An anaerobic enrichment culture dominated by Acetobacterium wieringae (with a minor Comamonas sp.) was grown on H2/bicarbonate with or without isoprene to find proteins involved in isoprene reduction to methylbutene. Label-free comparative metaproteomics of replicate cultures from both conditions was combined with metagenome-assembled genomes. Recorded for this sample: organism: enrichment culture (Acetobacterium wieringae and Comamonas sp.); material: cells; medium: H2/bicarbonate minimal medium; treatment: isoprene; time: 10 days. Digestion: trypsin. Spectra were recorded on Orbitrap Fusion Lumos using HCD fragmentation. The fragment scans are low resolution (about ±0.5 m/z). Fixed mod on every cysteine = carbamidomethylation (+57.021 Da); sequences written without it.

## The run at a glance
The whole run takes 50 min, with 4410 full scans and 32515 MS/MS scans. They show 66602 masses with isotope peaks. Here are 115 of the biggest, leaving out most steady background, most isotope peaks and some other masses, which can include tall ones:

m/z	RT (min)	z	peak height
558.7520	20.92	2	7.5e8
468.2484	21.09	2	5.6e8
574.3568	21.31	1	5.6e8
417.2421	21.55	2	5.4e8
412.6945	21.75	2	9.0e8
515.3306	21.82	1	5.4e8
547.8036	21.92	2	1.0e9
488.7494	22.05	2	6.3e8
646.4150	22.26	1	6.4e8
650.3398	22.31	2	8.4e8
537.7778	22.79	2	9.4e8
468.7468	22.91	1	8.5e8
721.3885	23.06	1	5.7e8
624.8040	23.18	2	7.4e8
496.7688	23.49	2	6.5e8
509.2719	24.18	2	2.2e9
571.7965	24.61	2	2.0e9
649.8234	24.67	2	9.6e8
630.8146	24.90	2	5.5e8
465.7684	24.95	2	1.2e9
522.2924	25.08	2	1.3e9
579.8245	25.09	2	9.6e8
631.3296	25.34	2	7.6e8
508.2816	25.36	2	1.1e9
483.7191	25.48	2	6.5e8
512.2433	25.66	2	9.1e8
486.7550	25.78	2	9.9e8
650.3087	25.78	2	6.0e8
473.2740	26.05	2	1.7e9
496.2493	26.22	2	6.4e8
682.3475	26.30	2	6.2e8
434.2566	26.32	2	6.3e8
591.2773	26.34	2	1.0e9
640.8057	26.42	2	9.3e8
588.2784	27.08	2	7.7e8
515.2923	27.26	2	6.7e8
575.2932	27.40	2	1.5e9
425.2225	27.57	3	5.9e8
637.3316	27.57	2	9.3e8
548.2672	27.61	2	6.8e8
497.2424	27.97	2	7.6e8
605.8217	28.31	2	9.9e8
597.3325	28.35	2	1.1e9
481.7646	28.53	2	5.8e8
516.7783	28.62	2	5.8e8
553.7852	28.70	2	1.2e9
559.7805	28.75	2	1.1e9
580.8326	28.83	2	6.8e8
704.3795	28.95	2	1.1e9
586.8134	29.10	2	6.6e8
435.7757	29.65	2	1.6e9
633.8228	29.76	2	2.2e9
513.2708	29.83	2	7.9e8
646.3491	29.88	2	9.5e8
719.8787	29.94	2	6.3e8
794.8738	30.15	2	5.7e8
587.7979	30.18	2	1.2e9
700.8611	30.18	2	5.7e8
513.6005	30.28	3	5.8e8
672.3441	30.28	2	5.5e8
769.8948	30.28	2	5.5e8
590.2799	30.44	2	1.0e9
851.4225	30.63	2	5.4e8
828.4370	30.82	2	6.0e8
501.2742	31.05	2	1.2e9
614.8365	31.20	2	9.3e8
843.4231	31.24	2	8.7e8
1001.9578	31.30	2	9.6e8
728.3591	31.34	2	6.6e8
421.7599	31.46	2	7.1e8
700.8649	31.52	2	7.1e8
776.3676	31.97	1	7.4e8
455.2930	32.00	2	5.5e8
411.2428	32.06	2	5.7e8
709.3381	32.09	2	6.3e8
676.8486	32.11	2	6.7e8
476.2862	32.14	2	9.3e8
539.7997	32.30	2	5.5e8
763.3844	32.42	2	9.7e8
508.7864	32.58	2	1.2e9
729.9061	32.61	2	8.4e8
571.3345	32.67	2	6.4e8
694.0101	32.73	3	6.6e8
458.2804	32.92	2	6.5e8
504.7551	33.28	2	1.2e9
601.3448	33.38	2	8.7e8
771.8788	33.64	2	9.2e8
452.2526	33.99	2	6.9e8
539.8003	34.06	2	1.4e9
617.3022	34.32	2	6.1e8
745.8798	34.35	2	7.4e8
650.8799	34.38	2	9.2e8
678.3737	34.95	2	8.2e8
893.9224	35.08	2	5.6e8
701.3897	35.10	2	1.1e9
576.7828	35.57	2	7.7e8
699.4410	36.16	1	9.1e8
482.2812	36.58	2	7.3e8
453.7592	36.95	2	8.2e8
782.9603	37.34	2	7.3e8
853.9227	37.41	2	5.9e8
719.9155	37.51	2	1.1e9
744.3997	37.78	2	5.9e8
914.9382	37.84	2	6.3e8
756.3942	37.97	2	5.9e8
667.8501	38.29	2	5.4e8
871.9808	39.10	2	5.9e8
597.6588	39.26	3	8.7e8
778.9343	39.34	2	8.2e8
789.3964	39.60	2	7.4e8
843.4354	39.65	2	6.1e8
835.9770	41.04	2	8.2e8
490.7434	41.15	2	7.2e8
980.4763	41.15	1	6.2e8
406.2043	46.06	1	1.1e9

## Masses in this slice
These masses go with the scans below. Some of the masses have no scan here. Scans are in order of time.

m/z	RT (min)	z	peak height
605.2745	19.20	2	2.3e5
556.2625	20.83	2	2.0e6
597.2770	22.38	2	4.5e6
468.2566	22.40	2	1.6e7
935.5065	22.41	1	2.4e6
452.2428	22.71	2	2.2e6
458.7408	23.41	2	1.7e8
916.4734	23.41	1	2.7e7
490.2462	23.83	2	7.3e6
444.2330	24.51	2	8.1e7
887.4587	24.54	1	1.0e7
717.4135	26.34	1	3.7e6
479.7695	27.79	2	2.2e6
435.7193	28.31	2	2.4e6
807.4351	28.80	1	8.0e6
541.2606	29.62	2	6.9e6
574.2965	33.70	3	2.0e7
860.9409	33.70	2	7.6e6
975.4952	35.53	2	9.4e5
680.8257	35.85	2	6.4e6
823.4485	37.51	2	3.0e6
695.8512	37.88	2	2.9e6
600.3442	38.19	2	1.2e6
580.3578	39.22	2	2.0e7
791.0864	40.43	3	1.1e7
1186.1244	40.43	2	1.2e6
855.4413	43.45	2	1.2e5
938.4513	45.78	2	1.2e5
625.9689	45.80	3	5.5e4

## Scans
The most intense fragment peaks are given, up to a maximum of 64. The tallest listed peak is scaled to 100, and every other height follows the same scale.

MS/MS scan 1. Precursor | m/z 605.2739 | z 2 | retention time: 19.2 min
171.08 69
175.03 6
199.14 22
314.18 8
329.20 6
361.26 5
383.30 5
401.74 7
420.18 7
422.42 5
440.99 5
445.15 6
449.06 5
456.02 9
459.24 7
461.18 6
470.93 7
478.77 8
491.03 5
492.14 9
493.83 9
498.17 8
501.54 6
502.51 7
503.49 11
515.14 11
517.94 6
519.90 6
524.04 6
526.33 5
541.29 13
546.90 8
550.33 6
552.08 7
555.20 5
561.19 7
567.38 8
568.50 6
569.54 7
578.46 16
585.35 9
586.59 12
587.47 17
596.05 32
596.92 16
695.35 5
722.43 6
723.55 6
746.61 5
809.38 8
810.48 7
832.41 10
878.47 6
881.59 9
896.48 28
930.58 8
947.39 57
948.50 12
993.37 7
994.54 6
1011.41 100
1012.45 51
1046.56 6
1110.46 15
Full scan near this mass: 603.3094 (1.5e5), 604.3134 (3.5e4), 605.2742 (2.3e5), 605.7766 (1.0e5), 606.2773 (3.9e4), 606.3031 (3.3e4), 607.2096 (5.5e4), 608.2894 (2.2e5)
Peptide call: VVDSNQM(+15.99)TGDK [secure]
Matched peaks: 171.08 -> a2 | 199.14 -> b2 | 314.18 -> b3 | 383.30 -> b4-H2O | 420.18 -> y4 | 498.17 -> b5-NH3 | 515.14 -> b5 | 567.38 -> y5 | 596.05 -> precursor-H2O(2+) | 695.35 -> y6 | 809.38 -> y7 | 878.47 -> y8-H2O | 896.48 -> y8 | 993.37 -> y9-H2O | 1011.41 -> y9 | 1012.45 -> y9 iso1 | 1110.46 -> y10

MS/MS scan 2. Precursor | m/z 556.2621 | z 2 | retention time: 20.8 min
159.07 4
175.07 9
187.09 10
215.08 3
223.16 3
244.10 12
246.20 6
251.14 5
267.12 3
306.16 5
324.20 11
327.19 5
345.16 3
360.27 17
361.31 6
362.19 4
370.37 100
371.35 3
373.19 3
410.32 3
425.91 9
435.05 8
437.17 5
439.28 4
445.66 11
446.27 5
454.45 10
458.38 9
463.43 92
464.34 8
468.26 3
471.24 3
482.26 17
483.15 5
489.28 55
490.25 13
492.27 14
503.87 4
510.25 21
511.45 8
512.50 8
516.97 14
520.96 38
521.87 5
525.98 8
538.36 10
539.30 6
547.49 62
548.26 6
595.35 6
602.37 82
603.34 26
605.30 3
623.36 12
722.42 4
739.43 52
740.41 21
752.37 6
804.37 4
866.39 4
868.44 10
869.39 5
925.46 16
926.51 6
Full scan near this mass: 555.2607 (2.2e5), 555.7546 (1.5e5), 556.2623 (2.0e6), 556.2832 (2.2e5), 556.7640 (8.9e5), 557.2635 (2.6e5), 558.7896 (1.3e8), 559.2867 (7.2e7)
Peptide call: ADGEHLENAR [secure]
Matched peaks: 159.07 -> a2 | 175.07 -> y1 | 187.09 -> b2 | 244.10 -> b3 | 246.20 -> y2 | 345.16 -> a4 | 360.27 -> y3 | 361.31 -> y3 iso1 | 370.37 -> y6(2+) | 373.19 -> b4 | 425.91 -> y7-H2O(2+) | 435.05 -> y7(2+) | 454.45 -> y8-H2O(2+) | 463.43 -> y8(2+) | 471.24 -> y4-H2O | 482.26 -> a5 | 489.28 -> y4 | 490.25 -> y4 iso1 | 492.27 -> b5-H2O | 510.25 -> b5 | 520.96 -> y9(2+) | 547.49 -> precursor-H2O(2+) | 595.35 -> a6 | 602.37 -> y5 | 603.34 -> y5 iso1 | 605.30 -> b6-H2O | 623.36 -> b6 | 722.42 -> y6-NH3 | 739.43 -> y6 | 740.41 -> y6 iso1 | 752.37 -> b7 | 866.39 -> b8 | 868.44 -> y7 | 869.39 -> y7 iso1 | 925.46 -> y8 | 926.51 -> y8 iso1

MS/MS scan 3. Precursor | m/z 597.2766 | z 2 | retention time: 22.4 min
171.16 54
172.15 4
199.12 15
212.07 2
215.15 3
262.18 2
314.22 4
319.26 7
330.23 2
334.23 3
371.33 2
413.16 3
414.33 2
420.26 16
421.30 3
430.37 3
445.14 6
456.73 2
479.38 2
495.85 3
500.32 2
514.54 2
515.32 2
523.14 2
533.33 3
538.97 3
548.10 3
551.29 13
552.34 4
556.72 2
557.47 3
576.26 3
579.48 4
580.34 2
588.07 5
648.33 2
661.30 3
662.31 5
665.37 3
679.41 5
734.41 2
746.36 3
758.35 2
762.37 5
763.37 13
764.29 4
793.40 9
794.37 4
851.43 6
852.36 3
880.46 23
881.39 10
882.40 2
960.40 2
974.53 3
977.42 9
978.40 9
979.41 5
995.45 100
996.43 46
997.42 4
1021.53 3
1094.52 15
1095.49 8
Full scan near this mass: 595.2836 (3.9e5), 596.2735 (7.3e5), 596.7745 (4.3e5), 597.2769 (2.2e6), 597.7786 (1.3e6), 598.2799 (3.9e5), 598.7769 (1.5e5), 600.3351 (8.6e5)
Compared with scan 1, this peptide measures about 15.99 Da lighter. The peaks in common include scan 1's b2, b3, b5 and y4. Moved by the same mass: scan 1's y5 to 551.29, y6 to 679.41, y7 to 793.40, y8 to 880.46, y9 to 995.45.
Peptide call: VVDSNQMTGDK [secure]
Matched peaks: 171.16 -> a2 | 199.12 -> b2 | 262.18 -> y2 | 314.22 -> b3 | 319.26 -> y3 | 420.26 -> y4 | 421.30 -> y4 iso1 | 515.32 -> b5 | 533.33 -> y5-H2O | 551.29 -> y5 | 552.34 -> y5 iso1 | 661.30 -> y6-H2O | 662.31 -> y6-NH3 | 679.41 -> y6 | 746.36 -> a7 | 793.40 -> y7 | 794.37 -> y7 iso1 | 880.46 -> y8 | 881.39 -> y8 iso1 | 977.42 -> y9-H2O | 995.45 -> y9 | 996.43 -> y9 iso1 | 1094.52 -> y10 | 1095.49 -> y10 iso1

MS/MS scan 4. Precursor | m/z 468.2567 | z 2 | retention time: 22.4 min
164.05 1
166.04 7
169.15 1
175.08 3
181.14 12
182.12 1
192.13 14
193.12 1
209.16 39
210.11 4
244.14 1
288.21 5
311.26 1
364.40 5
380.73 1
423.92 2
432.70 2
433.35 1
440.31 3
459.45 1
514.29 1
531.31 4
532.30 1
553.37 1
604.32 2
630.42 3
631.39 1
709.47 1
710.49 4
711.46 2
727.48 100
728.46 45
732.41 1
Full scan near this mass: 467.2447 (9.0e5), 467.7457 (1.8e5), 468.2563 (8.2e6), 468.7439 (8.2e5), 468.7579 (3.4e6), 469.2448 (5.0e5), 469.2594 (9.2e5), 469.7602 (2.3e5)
Peptide call: AHPVNELR [secure]
Matched peaks: 175.08 -> y1 | 181.14 -> a2 | 192.13 -> b2-NH3 | 209.16 -> b2 | 364.40 -> y6(2+) | 423.92 -> y7-H2O(2+) | 432.70 -> y7(2+) | 531.31 -> y4 | 532.30 -> y4 iso1 | 710.49 -> y6-NH3 | 711.46 -> y6-NH3 iso1 | 727.48 -> y6 | 728.46 -> y6 iso1

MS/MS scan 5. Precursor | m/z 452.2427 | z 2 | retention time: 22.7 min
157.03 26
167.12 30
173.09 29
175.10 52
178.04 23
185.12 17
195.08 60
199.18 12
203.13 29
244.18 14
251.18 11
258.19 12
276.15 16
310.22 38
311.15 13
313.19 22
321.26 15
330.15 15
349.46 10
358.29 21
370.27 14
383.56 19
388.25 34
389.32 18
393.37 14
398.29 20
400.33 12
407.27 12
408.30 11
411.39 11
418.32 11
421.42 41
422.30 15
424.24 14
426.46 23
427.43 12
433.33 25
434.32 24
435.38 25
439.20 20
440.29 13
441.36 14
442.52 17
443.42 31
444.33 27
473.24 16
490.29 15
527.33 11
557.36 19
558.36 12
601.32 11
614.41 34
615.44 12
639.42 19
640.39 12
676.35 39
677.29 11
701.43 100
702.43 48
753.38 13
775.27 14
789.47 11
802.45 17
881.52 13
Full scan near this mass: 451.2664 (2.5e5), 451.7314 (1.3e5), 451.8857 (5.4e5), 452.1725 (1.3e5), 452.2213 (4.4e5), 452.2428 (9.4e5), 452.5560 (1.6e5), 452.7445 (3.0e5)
Peptide call: TTSGPAIEK [probable]
Matched peaks: 175.10 -> a2 | 185.12 -> b2-H2O | 203.13 -> b2 | 258.19 -> y2-H2O | 276.15 -> y2 | 443.42 -> precursor-H2O(2+) | 557.36 -> y5 | 614.41 -> y6 | 615.44 -> y6 iso1 | 701.43 -> y7 | 702.43 -> y7 iso1 | 802.45 -> y8

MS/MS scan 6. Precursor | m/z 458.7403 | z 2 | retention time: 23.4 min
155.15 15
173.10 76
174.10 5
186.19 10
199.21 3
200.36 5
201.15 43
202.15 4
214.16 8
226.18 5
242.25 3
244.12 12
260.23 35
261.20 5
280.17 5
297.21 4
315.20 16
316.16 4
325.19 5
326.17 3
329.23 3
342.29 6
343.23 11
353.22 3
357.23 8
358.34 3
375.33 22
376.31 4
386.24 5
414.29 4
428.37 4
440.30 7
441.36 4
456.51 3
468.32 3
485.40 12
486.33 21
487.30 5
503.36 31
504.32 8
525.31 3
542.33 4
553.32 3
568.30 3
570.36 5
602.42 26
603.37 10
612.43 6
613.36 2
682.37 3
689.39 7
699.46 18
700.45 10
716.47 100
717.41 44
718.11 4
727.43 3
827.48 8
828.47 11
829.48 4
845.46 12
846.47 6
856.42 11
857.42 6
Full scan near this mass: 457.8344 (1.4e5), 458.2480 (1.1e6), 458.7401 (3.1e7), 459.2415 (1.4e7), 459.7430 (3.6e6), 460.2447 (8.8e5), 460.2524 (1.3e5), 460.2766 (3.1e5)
Peptide call: AENVQDIK [secure]
Matched peaks: 173.10 -> a2 | 201.15 -> b2 | 242.25 -> y2-H2O | 260.23 -> y2 | 297.21 -> b3-H2O | 315.20 -> b3 | 357.23 -> y3-H2O | 375.33 -> y3 | 376.31 -> y3 iso1 | 386.24 -> a4 | 414.29 -> b4 | 485.40 -> y4-H2O | 486.33 -> y4-NH3 | 487.30 -> y4-NH3 iso1 | 503.36 -> y4 | 504.32 -> y4 iso1 | 525.31 -> b5-NH3 | 542.33 -> b5 | 602.42 -> y5 | 603.37 -> y5 iso1 | 699.46 -> y6-NH3 | 700.45 -> y6-NH3 iso1 | 716.47 -> y6 | 717.41 -> y6 iso1 | 827.48 -> y7-H2O | 828.47 -> y7-NH3 | 829.48 -> y7-NH3 iso1 | 845.46 -> y7 | 846.47 -> y7 iso1

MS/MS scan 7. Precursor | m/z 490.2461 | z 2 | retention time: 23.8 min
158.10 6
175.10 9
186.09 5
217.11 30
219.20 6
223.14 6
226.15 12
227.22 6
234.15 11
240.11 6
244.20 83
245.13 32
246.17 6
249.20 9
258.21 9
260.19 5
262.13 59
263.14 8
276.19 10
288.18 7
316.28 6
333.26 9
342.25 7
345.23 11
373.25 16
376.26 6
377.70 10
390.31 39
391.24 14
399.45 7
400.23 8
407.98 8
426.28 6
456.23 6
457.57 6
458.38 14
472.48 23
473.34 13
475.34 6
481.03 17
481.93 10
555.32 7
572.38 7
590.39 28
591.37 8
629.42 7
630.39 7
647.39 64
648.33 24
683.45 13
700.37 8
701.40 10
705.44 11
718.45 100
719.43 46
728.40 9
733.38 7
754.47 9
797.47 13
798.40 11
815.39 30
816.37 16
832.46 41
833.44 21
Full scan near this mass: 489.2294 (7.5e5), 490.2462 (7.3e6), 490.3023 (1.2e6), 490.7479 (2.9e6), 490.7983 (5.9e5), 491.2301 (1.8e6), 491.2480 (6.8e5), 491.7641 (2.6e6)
Peptide call: FNAGTVNEK [secure]
Matched peaks: 234.15 -> a2 | 244.20 -> b2-H2O | 258.21 -> y2-H2O | 262.13 -> b2 | 276.19 -> y2 | 316.28 -> b3-NH3 | 333.26 -> b3 | 373.25 -> b4-NH3 or y3-NH3 | 390.31 -> y3 | 391.24 -> y3 iso1 | 590.39 -> y5 or b6 | 629.42 -> y6-H2O | 647.39 -> y6 | 648.33 -> y6 iso1 | 700.37 -> y7-H2O | 701.40 -> y7-NH3 | 718.45 -> y7 | 719.43 -> y7 iso1 | 815.39 -> b8-H2O or y8-NH3 | 832.46 -> y8

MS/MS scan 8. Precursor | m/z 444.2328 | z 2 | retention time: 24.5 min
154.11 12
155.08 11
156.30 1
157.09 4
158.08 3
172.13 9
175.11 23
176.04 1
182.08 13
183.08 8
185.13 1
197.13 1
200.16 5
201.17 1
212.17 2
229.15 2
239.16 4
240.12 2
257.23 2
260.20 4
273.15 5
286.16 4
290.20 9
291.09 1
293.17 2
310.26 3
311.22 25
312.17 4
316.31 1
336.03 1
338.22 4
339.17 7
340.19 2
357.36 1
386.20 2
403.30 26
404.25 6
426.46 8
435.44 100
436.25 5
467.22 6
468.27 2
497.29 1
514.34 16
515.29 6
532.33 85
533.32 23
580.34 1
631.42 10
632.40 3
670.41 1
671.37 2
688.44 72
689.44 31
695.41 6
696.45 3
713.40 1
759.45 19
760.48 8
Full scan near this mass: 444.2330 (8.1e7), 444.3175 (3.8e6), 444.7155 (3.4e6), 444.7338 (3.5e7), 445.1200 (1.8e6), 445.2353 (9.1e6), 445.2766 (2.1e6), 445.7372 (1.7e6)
Peptide call: QAGVEIDR [secure]
Matched peaks: 157.09 -> y1-H2O | 172.13 -> a2 | 175.11 -> y1 | 182.08 -> b2-H2O | 200.16 -> b2 | 229.15 -> a3 | 239.16 -> b3-H2O | 257.23 -> b3 | 273.15 -> y2-NH3 | 290.20 -> y2 | 338.22 -> b4-H2O | 339.17 -> b4-NH3 | 403.30 -> y3 | 404.25 -> y3 iso1 | 435.44 -> precursor-H2O(2+) | 467.22 -> b5-H2O | 514.34 -> y4-H2O | 532.33 -> y4 | 533.32 -> y4 iso1 | 631.42 -> y5 | 632.40 -> y5 iso1 | 671.37 -> y6-NH3 | 688.44 -> y6 | 689.44 -> y6 iso1 | 695.41 -> b7-H2O | 713.40 -> b7 | 759.45 -> y7 | 760.48 -> y7 iso1

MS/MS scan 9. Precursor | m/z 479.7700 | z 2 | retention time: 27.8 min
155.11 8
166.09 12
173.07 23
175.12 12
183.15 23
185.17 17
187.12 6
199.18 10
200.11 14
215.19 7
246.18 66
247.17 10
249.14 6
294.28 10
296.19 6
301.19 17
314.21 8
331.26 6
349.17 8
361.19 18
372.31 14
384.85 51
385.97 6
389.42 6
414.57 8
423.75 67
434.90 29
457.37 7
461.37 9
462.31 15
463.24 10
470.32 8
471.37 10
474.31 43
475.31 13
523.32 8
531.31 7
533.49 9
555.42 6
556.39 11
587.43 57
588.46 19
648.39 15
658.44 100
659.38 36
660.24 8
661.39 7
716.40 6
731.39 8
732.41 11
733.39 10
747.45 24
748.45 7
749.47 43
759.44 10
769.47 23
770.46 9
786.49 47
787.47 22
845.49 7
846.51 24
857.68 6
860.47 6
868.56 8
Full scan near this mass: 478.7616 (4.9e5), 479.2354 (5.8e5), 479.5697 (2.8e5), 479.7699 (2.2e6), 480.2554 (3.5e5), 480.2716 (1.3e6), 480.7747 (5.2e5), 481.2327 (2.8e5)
Peptide call: TAQAILDAR [secure]
Matched peaks: 155.11 -> b2-H2O | 173.07 -> b2 | 175.12 -> y1 | 246.18 -> y2 | 294.28 -> y5(2+) | 301.19 -> b3 | 361.19 -> y3 | 372.31 -> b4 | 474.31 -> y4 | 475.31 -> y4 iso1 | 587.43 -> y5 | 588.46 -> y5 iso1 | 658.44 -> y6 | 659.38 -> y6 iso1 | 769.47 -> y7-NH3 | 770.46 -> y7-NH3 iso1 | 786.49 -> y7 | 787.47 -> y7 iso1

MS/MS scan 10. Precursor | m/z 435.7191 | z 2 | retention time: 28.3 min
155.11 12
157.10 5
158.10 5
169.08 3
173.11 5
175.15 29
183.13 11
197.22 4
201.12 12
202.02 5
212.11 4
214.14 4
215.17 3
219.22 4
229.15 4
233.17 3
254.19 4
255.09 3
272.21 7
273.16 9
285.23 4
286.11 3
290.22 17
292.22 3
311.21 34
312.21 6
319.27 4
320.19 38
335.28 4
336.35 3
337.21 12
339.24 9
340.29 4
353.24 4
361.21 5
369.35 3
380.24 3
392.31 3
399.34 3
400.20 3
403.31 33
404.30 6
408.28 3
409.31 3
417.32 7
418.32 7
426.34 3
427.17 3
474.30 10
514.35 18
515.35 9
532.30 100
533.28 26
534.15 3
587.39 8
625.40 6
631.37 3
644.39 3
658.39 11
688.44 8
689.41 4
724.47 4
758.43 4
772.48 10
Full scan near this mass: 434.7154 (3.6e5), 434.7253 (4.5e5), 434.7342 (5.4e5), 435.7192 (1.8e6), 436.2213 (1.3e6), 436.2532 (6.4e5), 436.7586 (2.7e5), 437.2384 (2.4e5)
Compared with scan 8, this peptide measures about 17.03 Da lighter. Shared peaks include that scan's y1, y2, y3, y4, y5 and y6. Moved by the same mass: that scan's b2 to 183.13.
Peptide call: (-17.03)-QAGVEIDR [secure]
Matched peaks: 155.11 -> a2 | 175.15 -> y1 | 183.13 -> b2 | 212.11 -> a3 | 272.21 -> y2-H2O | 273.16 -> y2-NH3 | 290.22 -> y2 | 311.21 -> a4 | 339.24 -> b4 | 403.31 -> y3 | 404.30 -> y3 iso1 | 514.35 -> y4-H2O | 532.30 -> y4 | 533.28 -> y4 iso1 | 631.37 -> y5 | 688.44 -> y6 | 689.41 -> y6 iso1

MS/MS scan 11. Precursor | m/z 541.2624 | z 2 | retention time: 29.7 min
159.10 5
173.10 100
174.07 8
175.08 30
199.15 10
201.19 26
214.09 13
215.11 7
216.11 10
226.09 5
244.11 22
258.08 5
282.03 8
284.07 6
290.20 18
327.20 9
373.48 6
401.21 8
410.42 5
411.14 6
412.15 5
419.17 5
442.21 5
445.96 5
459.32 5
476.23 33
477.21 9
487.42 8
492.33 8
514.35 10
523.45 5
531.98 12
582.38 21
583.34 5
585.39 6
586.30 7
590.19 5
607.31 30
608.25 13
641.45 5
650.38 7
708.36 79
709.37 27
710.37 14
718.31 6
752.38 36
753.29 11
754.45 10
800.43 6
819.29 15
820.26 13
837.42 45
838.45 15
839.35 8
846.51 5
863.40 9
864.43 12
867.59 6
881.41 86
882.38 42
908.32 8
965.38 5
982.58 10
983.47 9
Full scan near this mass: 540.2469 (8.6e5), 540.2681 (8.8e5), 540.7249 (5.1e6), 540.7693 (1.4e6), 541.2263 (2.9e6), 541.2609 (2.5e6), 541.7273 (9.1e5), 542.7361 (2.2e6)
Peptide call: SIEGLYEDR [probable]
Matched peaks: 173.10 -> a2 | 175.08 -> y1 | 201.19 -> b2 | 290.20 -> y2 | 401.21 -> y3-H2O | 419.17 -> y3 | 582.38 -> y4 | 583.34 -> y4 iso1 | 752.38 -> y6 | 753.29 -> y6 iso1 | 863.40 -> y7-H2O | 864.43 -> y7-NH3 | 881.41 -> y7 | 882.38 -> y7 iso1

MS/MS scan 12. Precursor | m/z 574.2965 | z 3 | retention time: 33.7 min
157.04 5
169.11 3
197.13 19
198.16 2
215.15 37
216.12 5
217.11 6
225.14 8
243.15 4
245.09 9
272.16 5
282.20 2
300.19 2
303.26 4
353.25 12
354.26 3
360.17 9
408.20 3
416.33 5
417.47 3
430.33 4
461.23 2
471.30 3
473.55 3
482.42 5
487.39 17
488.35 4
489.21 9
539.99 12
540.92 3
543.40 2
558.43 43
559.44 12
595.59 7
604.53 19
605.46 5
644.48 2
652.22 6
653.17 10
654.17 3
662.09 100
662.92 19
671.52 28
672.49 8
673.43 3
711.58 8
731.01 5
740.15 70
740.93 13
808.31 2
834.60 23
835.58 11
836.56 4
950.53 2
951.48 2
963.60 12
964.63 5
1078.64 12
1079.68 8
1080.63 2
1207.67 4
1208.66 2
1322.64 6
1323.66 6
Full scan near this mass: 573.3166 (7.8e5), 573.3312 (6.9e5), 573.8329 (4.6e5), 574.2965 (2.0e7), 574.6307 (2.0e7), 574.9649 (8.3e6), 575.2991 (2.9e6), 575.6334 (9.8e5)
Peptide call: EIGVDEDEYIAALRK [secure]
Matched peaks: 215.15 -> a2 | 225.14 -> b2-H2O | 243.15 -> b2 | 272.16 -> a3 | 282.20 -> b3-H2O | 300.19 -> b3 | 303.26 -> y2 | 416.33 -> y3 | 482.42 -> y8(2+) | 487.39 -> y4 | 488.35 -> y4 iso1 | 539.99 -> y9(2+) | 558.43 -> y5 | 559.44 -> y5 iso1 | 604.53 -> y10(2+) | 644.48 -> b12-H2O(2+) | 662.09 -> y11(2+) | 671.52 -> y6 | 672.49 -> y6 iso1 | 711.58 -> y12(2+) | 731.01 -> y13-H2O(2+) | 740.15 -> y13(2+) | 834.60 -> y7 | 835.58 -> y7 iso1 | 963.60 -> y8 | 964.63 -> y8 iso1 | 1078.64 -> y9 | 1079.68 -> y9 iso1 | 1207.67 -> y10 | 1208.66 -> y10 iso1 | 1322.64 -> y11 | 1323.66 -> y11 iso1

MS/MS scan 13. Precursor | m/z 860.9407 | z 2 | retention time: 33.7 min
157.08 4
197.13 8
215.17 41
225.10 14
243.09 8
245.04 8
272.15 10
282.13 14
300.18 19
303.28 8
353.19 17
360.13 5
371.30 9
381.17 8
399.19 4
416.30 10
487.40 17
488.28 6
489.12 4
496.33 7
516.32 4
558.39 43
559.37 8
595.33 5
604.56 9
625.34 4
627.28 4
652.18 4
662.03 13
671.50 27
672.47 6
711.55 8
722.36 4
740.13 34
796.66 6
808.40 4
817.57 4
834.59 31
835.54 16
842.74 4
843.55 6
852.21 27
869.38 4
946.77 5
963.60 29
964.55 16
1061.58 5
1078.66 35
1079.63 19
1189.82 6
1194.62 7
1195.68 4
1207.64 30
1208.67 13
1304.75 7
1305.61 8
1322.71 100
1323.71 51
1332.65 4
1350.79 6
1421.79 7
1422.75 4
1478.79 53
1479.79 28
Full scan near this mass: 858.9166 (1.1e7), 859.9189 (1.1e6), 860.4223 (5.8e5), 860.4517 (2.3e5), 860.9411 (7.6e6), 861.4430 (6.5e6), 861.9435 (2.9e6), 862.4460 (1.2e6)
The same neutral mass as scan 12, in a different charge state and at about the same time. Recurring here: scan 12's y8, y9, y10, y10(2+), y11, y11(2+), y12(2+) and y13(2+).
Peptide call: EIGVDEDEYIAALRK [secure]
Matched peaks: 215.17 -> a2 | 225.10 -> b2-H2O | 243.09 -> b2 | 272.15 -> a3 | 282.13 -> b3-H2O | 300.18 -> b3 | 303.28 -> y2 | 371.30 -> a4 | 381.17 -> b4-H2O | 399.19 -> b4 | 416.30 -> y3 | 487.40 -> y4 | 488.28 -> y4 iso1 | 496.33 -> b5-H2O | 558.39 -> y5 | 559.37 -> y5 iso1 | 595.33 -> y10-H2O(2+) | 604.56 -> y10(2+) | 625.34 -> b6-H2O | 662.03 -> y11(2+) | 671.50 -> y6 | 672.47 -> y6 iso1 | 711.55 -> y12(2+) | 740.13 -> y13(2+) | 796.66 -> y14(2+) | 817.57 -> y7-NH3 | 834.59 -> y7 | 835.54 -> y7 iso1 | 852.21 -> precursor-H2O(2+) | 869.38 -> b8-H2O | 963.60 -> y8 | 964.55 -> y8 iso1 | 1061.58 -> y9-NH3 | 1078.66 -> y9 | 1079.63 -> y9 iso1 | 1207.64 -> y10 | 1208.67 -> y10 iso1 | 1304.75 -> y11-H2O | 1305.61 -> b12 | 1322.71 -> y11 | 1323.71 -> y11 iso1 | 1421.79 -> y12 | 1422.75 -> y12 iso1 | 1478.79 -> y13 | 1479.79 -> y13 iso1

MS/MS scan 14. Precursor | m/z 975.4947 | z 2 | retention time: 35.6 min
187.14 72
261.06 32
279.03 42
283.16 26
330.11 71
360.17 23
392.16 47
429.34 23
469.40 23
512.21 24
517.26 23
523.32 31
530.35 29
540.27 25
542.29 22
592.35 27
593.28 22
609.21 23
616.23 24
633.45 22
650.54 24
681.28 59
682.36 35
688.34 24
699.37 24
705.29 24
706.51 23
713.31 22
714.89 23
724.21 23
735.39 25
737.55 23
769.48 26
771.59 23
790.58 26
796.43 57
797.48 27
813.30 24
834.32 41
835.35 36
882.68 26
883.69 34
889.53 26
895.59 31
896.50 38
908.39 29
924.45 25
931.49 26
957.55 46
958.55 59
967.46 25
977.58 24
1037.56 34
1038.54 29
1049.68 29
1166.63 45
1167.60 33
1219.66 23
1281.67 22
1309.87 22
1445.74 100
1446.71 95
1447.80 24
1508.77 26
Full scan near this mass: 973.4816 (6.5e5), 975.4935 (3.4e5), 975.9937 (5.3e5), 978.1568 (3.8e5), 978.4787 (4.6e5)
Peptide call: TIDLNNLELQN(+0.98)GTYVNK [probable]
Matched peaks: 187.14 -> a2 | 261.06 -> y2 | 330.11 -> b3 | 360.17 -> y3 | 523.32 -> y4 | 540.27 -> b5-NH3 | 681.28 -> y6 | 688.34 -> y12-H2O(2+) | 796.43 -> y7 | 797.48 -> y7 iso1 | 896.50 -> b8-NH3 | 924.45 -> y8 | 1037.56 -> y9 | 1166.63 -> y10 | 1167.60 -> y10 iso1

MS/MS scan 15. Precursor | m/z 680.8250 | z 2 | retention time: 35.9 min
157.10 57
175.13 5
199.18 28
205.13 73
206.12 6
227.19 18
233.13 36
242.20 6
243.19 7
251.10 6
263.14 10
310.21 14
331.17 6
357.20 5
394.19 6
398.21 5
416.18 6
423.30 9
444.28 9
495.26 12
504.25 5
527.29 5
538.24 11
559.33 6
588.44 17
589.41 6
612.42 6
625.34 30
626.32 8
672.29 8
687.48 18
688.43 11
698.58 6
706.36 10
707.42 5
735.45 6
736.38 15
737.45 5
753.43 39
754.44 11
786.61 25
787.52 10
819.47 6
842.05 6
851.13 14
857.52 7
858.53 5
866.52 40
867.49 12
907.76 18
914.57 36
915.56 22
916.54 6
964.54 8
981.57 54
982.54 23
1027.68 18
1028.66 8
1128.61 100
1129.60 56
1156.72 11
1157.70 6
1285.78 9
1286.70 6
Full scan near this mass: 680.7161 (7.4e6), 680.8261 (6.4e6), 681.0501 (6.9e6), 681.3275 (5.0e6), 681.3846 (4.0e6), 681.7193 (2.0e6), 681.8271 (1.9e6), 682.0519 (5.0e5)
Peptide call: TMFDIQSDIYK [secure]
Matched peaks: 205.13 -> a2 | 233.13 -> b2 | 310.21 -> y2 | 423.30 -> y3 | 495.26 -> b4 | 538.24 -> y4 | 625.34 -> y5 | 626.32 -> y5 iso1 | 735.45 -> y6-H2O | 736.38 -> b6 | 737.45 -> b6 iso1 | 753.43 -> y6 | 754.44 -> y6 iso1 | 866.52 -> y7 | 867.49 -> y7 iso1 | 964.54 -> y8-NH3 | 981.57 -> y8 | 982.54 -> y8 iso1 | 1128.61 -> y9 | 1129.60 -> y9 iso1

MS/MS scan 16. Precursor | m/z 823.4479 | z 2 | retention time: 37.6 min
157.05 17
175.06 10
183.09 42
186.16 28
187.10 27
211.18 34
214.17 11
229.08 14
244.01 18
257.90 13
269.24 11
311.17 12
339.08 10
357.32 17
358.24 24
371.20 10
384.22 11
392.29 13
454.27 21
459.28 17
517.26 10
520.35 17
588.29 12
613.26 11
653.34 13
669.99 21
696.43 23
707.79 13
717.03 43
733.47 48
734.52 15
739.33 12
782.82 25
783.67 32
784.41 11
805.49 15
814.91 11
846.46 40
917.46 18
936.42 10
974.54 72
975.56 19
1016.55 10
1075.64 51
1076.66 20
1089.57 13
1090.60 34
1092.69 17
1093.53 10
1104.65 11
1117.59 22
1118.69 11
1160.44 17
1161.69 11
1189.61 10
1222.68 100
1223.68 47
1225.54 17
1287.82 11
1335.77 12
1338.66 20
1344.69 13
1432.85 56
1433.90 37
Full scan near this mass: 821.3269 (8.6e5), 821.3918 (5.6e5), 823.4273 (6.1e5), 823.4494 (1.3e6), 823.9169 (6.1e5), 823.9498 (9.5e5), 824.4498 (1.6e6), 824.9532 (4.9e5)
Peptide call: NVPIFTGALGSTEIAR [secure]
Matched peaks: 157.05 -> y1-H2O | 175.06 -> y1 | 186.16 -> a2 | 214.17 -> b2 | 229.08 -> y2-NH3 | 311.17 -> b3 | 459.28 -> y9(2+) | 717.03 -> y14(2+) | 733.47 -> y7 | 734.52 -> y7 iso1 | 846.46 -> y8 | 917.46 -> y9 | 974.54 -> y10 | 975.56 -> y10 iso1 | 1075.64 -> y11 | 1076.66 -> y11 iso1 | 1222.68 -> y12 | 1223.68 -> y12 iso1 | 1287.82 -> b13 | 1335.77 -> y13 | 1432.85 -> y14 | 1433.90 -> y14 iso1

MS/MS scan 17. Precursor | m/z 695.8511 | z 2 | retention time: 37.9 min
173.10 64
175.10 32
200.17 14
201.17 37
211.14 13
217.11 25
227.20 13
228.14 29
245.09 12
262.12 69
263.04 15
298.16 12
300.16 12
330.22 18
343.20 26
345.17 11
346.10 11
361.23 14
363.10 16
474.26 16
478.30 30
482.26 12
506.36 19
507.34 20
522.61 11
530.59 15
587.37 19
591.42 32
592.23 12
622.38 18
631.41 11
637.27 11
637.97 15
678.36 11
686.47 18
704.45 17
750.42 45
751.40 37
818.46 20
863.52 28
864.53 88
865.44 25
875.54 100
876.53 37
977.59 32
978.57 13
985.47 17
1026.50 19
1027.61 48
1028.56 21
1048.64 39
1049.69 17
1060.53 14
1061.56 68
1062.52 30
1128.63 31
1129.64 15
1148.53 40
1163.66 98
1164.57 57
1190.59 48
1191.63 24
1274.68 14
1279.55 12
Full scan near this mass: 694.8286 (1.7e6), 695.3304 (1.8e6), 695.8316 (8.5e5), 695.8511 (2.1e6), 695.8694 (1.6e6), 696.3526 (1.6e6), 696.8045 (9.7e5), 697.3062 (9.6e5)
Peptide call: SIEWGNLLTDSR [secure]
Matched peaks: 173.10 -> a2 | 175.10 -> y1 | 201.17 -> b2 | 245.09 -> y2-NH3 | 262.12 -> y2 | 330.22 -> b3 | 478.30 -> y4 | 591.42 -> y5 | 592.23 -> y5 iso1 | 704.45 -> y6 | 818.46 -> y7 | 875.54 -> y8 | 876.53 -> y8 iso1 | 1061.56 -> y9 | 1062.52 -> y9 iso1 | 1190.59 -> y10 | 1191.63 -> y10 iso1

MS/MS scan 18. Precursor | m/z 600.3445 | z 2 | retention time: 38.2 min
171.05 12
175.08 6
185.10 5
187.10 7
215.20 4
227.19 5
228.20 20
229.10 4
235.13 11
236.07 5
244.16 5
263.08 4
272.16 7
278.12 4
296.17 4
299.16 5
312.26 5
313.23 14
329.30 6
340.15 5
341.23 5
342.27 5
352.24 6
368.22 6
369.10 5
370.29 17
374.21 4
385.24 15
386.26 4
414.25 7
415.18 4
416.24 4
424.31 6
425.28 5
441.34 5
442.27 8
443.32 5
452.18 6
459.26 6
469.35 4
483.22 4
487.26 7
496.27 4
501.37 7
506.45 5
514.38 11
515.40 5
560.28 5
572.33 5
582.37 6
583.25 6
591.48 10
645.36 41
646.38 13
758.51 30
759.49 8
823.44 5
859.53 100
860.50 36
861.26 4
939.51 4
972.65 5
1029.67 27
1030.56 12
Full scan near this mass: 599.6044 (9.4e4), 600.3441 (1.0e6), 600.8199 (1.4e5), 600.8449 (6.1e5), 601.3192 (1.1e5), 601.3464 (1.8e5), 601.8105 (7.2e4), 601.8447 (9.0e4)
Peptide call: GLGITIMEPLR [secure]
Matched peaks: 171.05 -> b2 | 175.08 -> y1 | 228.20 -> b3 | 313.23 -> a4 | 341.23 -> b4 | 368.22 -> y3-NH3 | 385.24 -> y3 | 386.26 -> y3 iso1 | 424.31 -> b5-H2O | 442.27 -> b5 | 496.27 -> y4-H2O | 514.38 -> y4 | 591.48 -> precursor-H2O(2+) | 645.36 -> y5 | 646.38 -> y5 iso1 | 758.51 -> y6 | 759.49 -> y6 iso1 | 859.53 -> y7 | 860.50 -> y7 iso1 | 972.65 -> y8 | 1029.67 -> y9 | 1030.56 -> y9 iso1

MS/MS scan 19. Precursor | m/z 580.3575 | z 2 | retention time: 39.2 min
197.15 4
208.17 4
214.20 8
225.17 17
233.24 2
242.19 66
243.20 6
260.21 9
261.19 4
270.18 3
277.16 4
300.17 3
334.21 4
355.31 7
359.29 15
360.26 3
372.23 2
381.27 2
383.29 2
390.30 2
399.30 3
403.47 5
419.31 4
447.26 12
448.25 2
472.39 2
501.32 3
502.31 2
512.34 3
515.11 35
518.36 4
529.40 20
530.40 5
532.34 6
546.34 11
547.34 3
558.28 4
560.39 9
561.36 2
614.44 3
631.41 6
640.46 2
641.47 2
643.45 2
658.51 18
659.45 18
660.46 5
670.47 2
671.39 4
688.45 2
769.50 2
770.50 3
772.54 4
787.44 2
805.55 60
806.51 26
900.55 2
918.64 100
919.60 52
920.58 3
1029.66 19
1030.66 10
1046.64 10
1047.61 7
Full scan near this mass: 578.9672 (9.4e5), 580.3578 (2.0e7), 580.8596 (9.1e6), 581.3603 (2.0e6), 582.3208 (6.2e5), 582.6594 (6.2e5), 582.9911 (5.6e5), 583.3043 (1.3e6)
Peptide call: IQIFEGIVLK [secure]
Matched peaks: 214.20 -> a2 | 225.17 -> b2-NH3 | 242.19 -> b2 | 260.21 -> y2 | 355.31 -> b3 | 359.29 -> y3 | 360.26 -> y3 iso1 | 403.47 -> y7(2+) | 472.39 -> y4 | 502.31 -> b4 | 512.34 -> y5-NH3 | 515.11 -> y9-H2O(2+) | 529.40 -> y5 | 530.40 -> y5 iso1 | 614.44 -> b5-NH3 | 631.41 -> b5 | 640.46 -> y6-H2O | 658.51 -> y6 | 670.47 -> b6-H2O | 671.39 -> b6-NH3 | 688.45 -> b6 | 787.44 -> y7-H2O | 805.55 -> y7 | 806.51 -> y7 iso1 | 918.64 -> y8 | 919.60 -> y8 iso1 | 1029.66 -> y9-NH3 | 1030.66 -> y9-NH3 iso1 | 1046.64 -> y9 | 1047.61 -> y9 iso1

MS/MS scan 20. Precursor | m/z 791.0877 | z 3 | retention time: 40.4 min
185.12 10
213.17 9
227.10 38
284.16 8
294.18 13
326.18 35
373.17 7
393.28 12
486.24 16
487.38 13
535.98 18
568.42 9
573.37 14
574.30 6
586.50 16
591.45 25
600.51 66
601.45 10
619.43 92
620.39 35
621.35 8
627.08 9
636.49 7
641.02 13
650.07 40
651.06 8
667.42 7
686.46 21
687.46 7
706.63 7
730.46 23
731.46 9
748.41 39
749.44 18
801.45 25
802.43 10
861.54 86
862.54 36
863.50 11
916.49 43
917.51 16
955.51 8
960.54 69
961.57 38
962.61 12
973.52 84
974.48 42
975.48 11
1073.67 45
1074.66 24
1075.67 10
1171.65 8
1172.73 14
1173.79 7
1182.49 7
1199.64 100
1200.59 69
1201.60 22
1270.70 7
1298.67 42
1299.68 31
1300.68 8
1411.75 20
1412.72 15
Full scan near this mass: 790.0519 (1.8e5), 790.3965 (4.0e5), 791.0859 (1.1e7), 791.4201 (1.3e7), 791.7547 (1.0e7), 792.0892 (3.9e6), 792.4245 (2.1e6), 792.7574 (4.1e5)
Peptide call: RSELSLDDGPEVLVLEPEVFK [secure]
Matched peaks: 294.18 -> y2 | 373.17 -> b3 | 393.28 -> y3 | 486.24 -> b4 | 535.98 -> b10(2+) | 573.37 -> b5 | 574.30 -> b5 iso1 | 591.45 -> b11-H2O(2+) | 600.51 -> b11(2+) | 619.43 -> y5 | 620.39 -> y5 iso1 | 641.02 -> b12-H2O(2+) | 650.07 -> b12(2+) | 686.46 -> b6 | 687.46 -> b6 iso1 | 706.63 -> b13(2+) | 730.46 -> y6-H2O | 748.41 -> y6 | 749.44 -> y6 iso1 | 801.45 -> b7 | 802.43 -> b7 iso1 | 861.54 -> y7 | 862.54 -> y7 iso1 | 916.49 -> b8 | 917.51 -> b8 iso1 | 955.51 -> b9-H2O | 960.54 -> y8 | 961.57 -> y8 iso1 | 973.52 -> b9 | 974.48 -> b9 iso1 | 1073.67 -> y9 | 1074.66 -> y9 iso1 | 1171.65 -> a11 | 1172.73 -> y10 | 1173.79 -> y10 iso1 | 1182.49 -> b11-NH3 | 1199.64 -> b11 | 1200.59 -> b11 iso1 | 1270.70 -> a12 | 1298.67 -> b12 | 1299.68 -> b12 iso1 | 1411.75 -> b13 | 1412.72 -> b13 iso1

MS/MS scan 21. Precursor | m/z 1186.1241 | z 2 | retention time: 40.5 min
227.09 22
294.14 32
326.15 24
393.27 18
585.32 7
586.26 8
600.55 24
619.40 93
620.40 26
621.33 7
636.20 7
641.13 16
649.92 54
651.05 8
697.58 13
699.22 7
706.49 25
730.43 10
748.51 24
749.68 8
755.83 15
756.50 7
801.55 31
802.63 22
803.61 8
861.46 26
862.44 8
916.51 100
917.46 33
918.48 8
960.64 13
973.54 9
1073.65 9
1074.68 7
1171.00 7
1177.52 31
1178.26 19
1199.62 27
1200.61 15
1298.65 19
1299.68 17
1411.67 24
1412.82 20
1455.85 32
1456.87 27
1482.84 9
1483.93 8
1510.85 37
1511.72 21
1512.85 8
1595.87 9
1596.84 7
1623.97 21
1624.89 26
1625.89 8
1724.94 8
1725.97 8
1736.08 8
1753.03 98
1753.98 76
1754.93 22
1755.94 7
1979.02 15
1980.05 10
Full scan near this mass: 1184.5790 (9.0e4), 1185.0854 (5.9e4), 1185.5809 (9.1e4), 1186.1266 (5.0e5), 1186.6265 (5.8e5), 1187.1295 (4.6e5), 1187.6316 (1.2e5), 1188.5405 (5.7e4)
The same neutral mass as scan 20, in a different charge state and at about the same time. Shared peaks include scan 20's b13(2+), y2, y3, y5, y6, y7, y8 and y9.
Peptide call: RSELSLDDGPEVLVLEPEVFK [secure]
Matched peaks: 227.09 -> b2-NH3 | 294.14 -> y2 | 393.27 -> y3 | 600.55 -> b11(2+) | 619.40 -> y5 | 620.40 -> y5 iso1 | 649.92 -> b12(2+) | 706.49 -> b13(2+) | 730.43 -> y6-H2O | 748.51 -> y6 | 749.68 -> y6 iso1 | 801.55 -> b7 | 861.46 -> y7 | 862.44 -> y7 iso1 | 916.51 -> b8 | 917.46 -> b8 iso1 | 960.64 -> y8 | 973.54 -> b9 | 1073.65 -> y9 | 1074.68 -> y9 iso1 | 1177.52 -> precursor-H2O(2+) | 1199.62 -> b11 | 1200.61 -> b11 iso1 | 1298.65 -> b12 | 1299.68 -> b12 iso1 | 1411.67 -> b13 | 1412.82 -> b13 iso1 | 1455.85 -> y13 | 1456.87 -> y13 iso1 | 1482.84 -> a14 | 1510.85 -> b14 | 1511.72 -> b14 iso1 | 1595.87 -> a15 | 1623.97 -> b15 | 1624.89 -> b15 iso1 | 1724.94 -> a16 | 1736.08 -> b16-NH3 | 1753.03 -> b16 | 1753.98 -> b16 iso1 | 1979.02 -> b18 | 1980.05 -> b18 iso1

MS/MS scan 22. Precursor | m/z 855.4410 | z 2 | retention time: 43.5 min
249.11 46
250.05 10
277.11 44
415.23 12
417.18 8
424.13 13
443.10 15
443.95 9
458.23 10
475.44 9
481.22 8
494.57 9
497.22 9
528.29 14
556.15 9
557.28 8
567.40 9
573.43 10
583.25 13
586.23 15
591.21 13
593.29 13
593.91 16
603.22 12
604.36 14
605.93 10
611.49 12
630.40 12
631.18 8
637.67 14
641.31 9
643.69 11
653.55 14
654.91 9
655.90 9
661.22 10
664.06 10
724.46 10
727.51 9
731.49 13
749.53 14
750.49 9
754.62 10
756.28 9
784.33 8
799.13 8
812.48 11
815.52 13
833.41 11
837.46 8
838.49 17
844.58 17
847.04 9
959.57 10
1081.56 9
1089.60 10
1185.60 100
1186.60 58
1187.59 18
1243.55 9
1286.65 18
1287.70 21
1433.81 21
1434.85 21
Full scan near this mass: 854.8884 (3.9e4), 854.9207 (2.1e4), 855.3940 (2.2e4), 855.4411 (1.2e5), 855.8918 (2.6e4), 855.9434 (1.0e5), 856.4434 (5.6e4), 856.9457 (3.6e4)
Peptide call: YLFTPEDLQSILDR [secure]
Matched peaks: 249.11 -> a2 | 277.11 -> b2 | 424.13 -> b3 | 497.22 -> a4 | 586.23 -> y5-NH3 | 593.29 -> y10(2+) | 603.22 -> y5 | 604.36 -> b5-H2O | 731.49 -> y6 | 844.58 -> y7 | 959.57 -> y8 | 1089.60 -> b9-H2O | 1185.60 -> y10 | 1186.60 -> y10 iso1 | 1286.65 -> y11 | 1433.81 -> y12 | 1434.85 -> y12 iso1

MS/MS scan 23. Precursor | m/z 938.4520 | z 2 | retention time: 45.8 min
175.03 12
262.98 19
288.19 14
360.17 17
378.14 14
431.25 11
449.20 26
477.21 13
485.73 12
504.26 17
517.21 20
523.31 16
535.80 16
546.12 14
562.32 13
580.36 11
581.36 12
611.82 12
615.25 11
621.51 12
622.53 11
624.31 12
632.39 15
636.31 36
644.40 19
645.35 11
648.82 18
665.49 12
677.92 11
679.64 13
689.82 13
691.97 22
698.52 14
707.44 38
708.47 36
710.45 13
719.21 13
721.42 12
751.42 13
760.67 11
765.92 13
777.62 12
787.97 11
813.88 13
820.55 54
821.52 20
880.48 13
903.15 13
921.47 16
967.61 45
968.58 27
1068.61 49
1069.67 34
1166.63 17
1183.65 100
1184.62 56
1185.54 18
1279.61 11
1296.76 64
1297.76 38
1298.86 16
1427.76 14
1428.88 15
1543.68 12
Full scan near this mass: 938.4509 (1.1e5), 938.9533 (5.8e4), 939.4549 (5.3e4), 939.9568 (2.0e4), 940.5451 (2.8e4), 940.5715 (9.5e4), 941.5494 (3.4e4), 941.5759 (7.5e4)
Peptide call: ADFDMLDTFIANYAIR [secure]
Matched peaks: 175.03 -> y1 | 288.19 -> y2 | 431.25 -> b4-H2O | 449.20 -> b4 | 504.26 -> y4-H2O | 562.32 -> b5-H2O | 580.36 -> b5 | 636.31 -> y5 | 648.82 -> y11(2+) | 707.44 -> y6 | 820.55 -> y7 | 821.52 -> y7 iso1 | 903.15 -> y15(2+) | 967.61 -> y8 | 968.58 -> y8 iso1 | 1068.61 -> y9 | 1069.67 -> y9 iso1 | 1166.63 -> y10-NH3 | 1183.65 -> y10 | 1184.62 -> y10 iso1 | 1296.76 -> y11 | 1297.76 -> y11 iso1 | 1427.76 -> y12 | 1428.88 -> y12 iso1

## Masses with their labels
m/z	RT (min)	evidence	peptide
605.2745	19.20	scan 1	VVDSNQM(+15.99)TGDK
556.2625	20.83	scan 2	ADGEHLENAR
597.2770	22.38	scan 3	VVDSNQMTGDK
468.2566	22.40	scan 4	AHPVNELR
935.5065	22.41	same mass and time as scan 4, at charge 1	AHPVNELR
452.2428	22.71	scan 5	TTSGPAIEK
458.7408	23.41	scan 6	AENVQDIK
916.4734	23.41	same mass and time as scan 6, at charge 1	AENVQDIK
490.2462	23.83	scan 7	FNAGTVNEK
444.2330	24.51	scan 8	QAGVEIDR
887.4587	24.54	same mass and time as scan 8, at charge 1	QAGVEIDR
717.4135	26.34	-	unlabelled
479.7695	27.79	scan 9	TAQAILDAR
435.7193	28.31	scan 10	(-17.03)-QAGVEIDR
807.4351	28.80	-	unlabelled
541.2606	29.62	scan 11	SIEGLYEDR
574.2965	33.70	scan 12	EIGVDEDEYIAALRK
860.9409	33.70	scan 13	EIGVDEDEYIAALRK
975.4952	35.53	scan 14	TIDLNNLELQN(+0.98)GTYVNK
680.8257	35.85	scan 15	TMFDIQSDIYK
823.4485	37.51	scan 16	NVPIFTGALGSTEIAR
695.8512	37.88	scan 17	SIEWGNLLTDSR
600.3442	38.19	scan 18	GLGITIMEPLR
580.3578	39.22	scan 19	IQIFEGIVLK
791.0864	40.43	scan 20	RSELSLDDGPEVLVLEPEVFK
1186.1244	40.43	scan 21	RSELSLDDGPEVLVLEPEVFK
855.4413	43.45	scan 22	YLFTPEDLQSILDR
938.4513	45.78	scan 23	ADFDMLDTFIANYAIR
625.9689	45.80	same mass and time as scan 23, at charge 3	ADFDMLDTFIANYAIR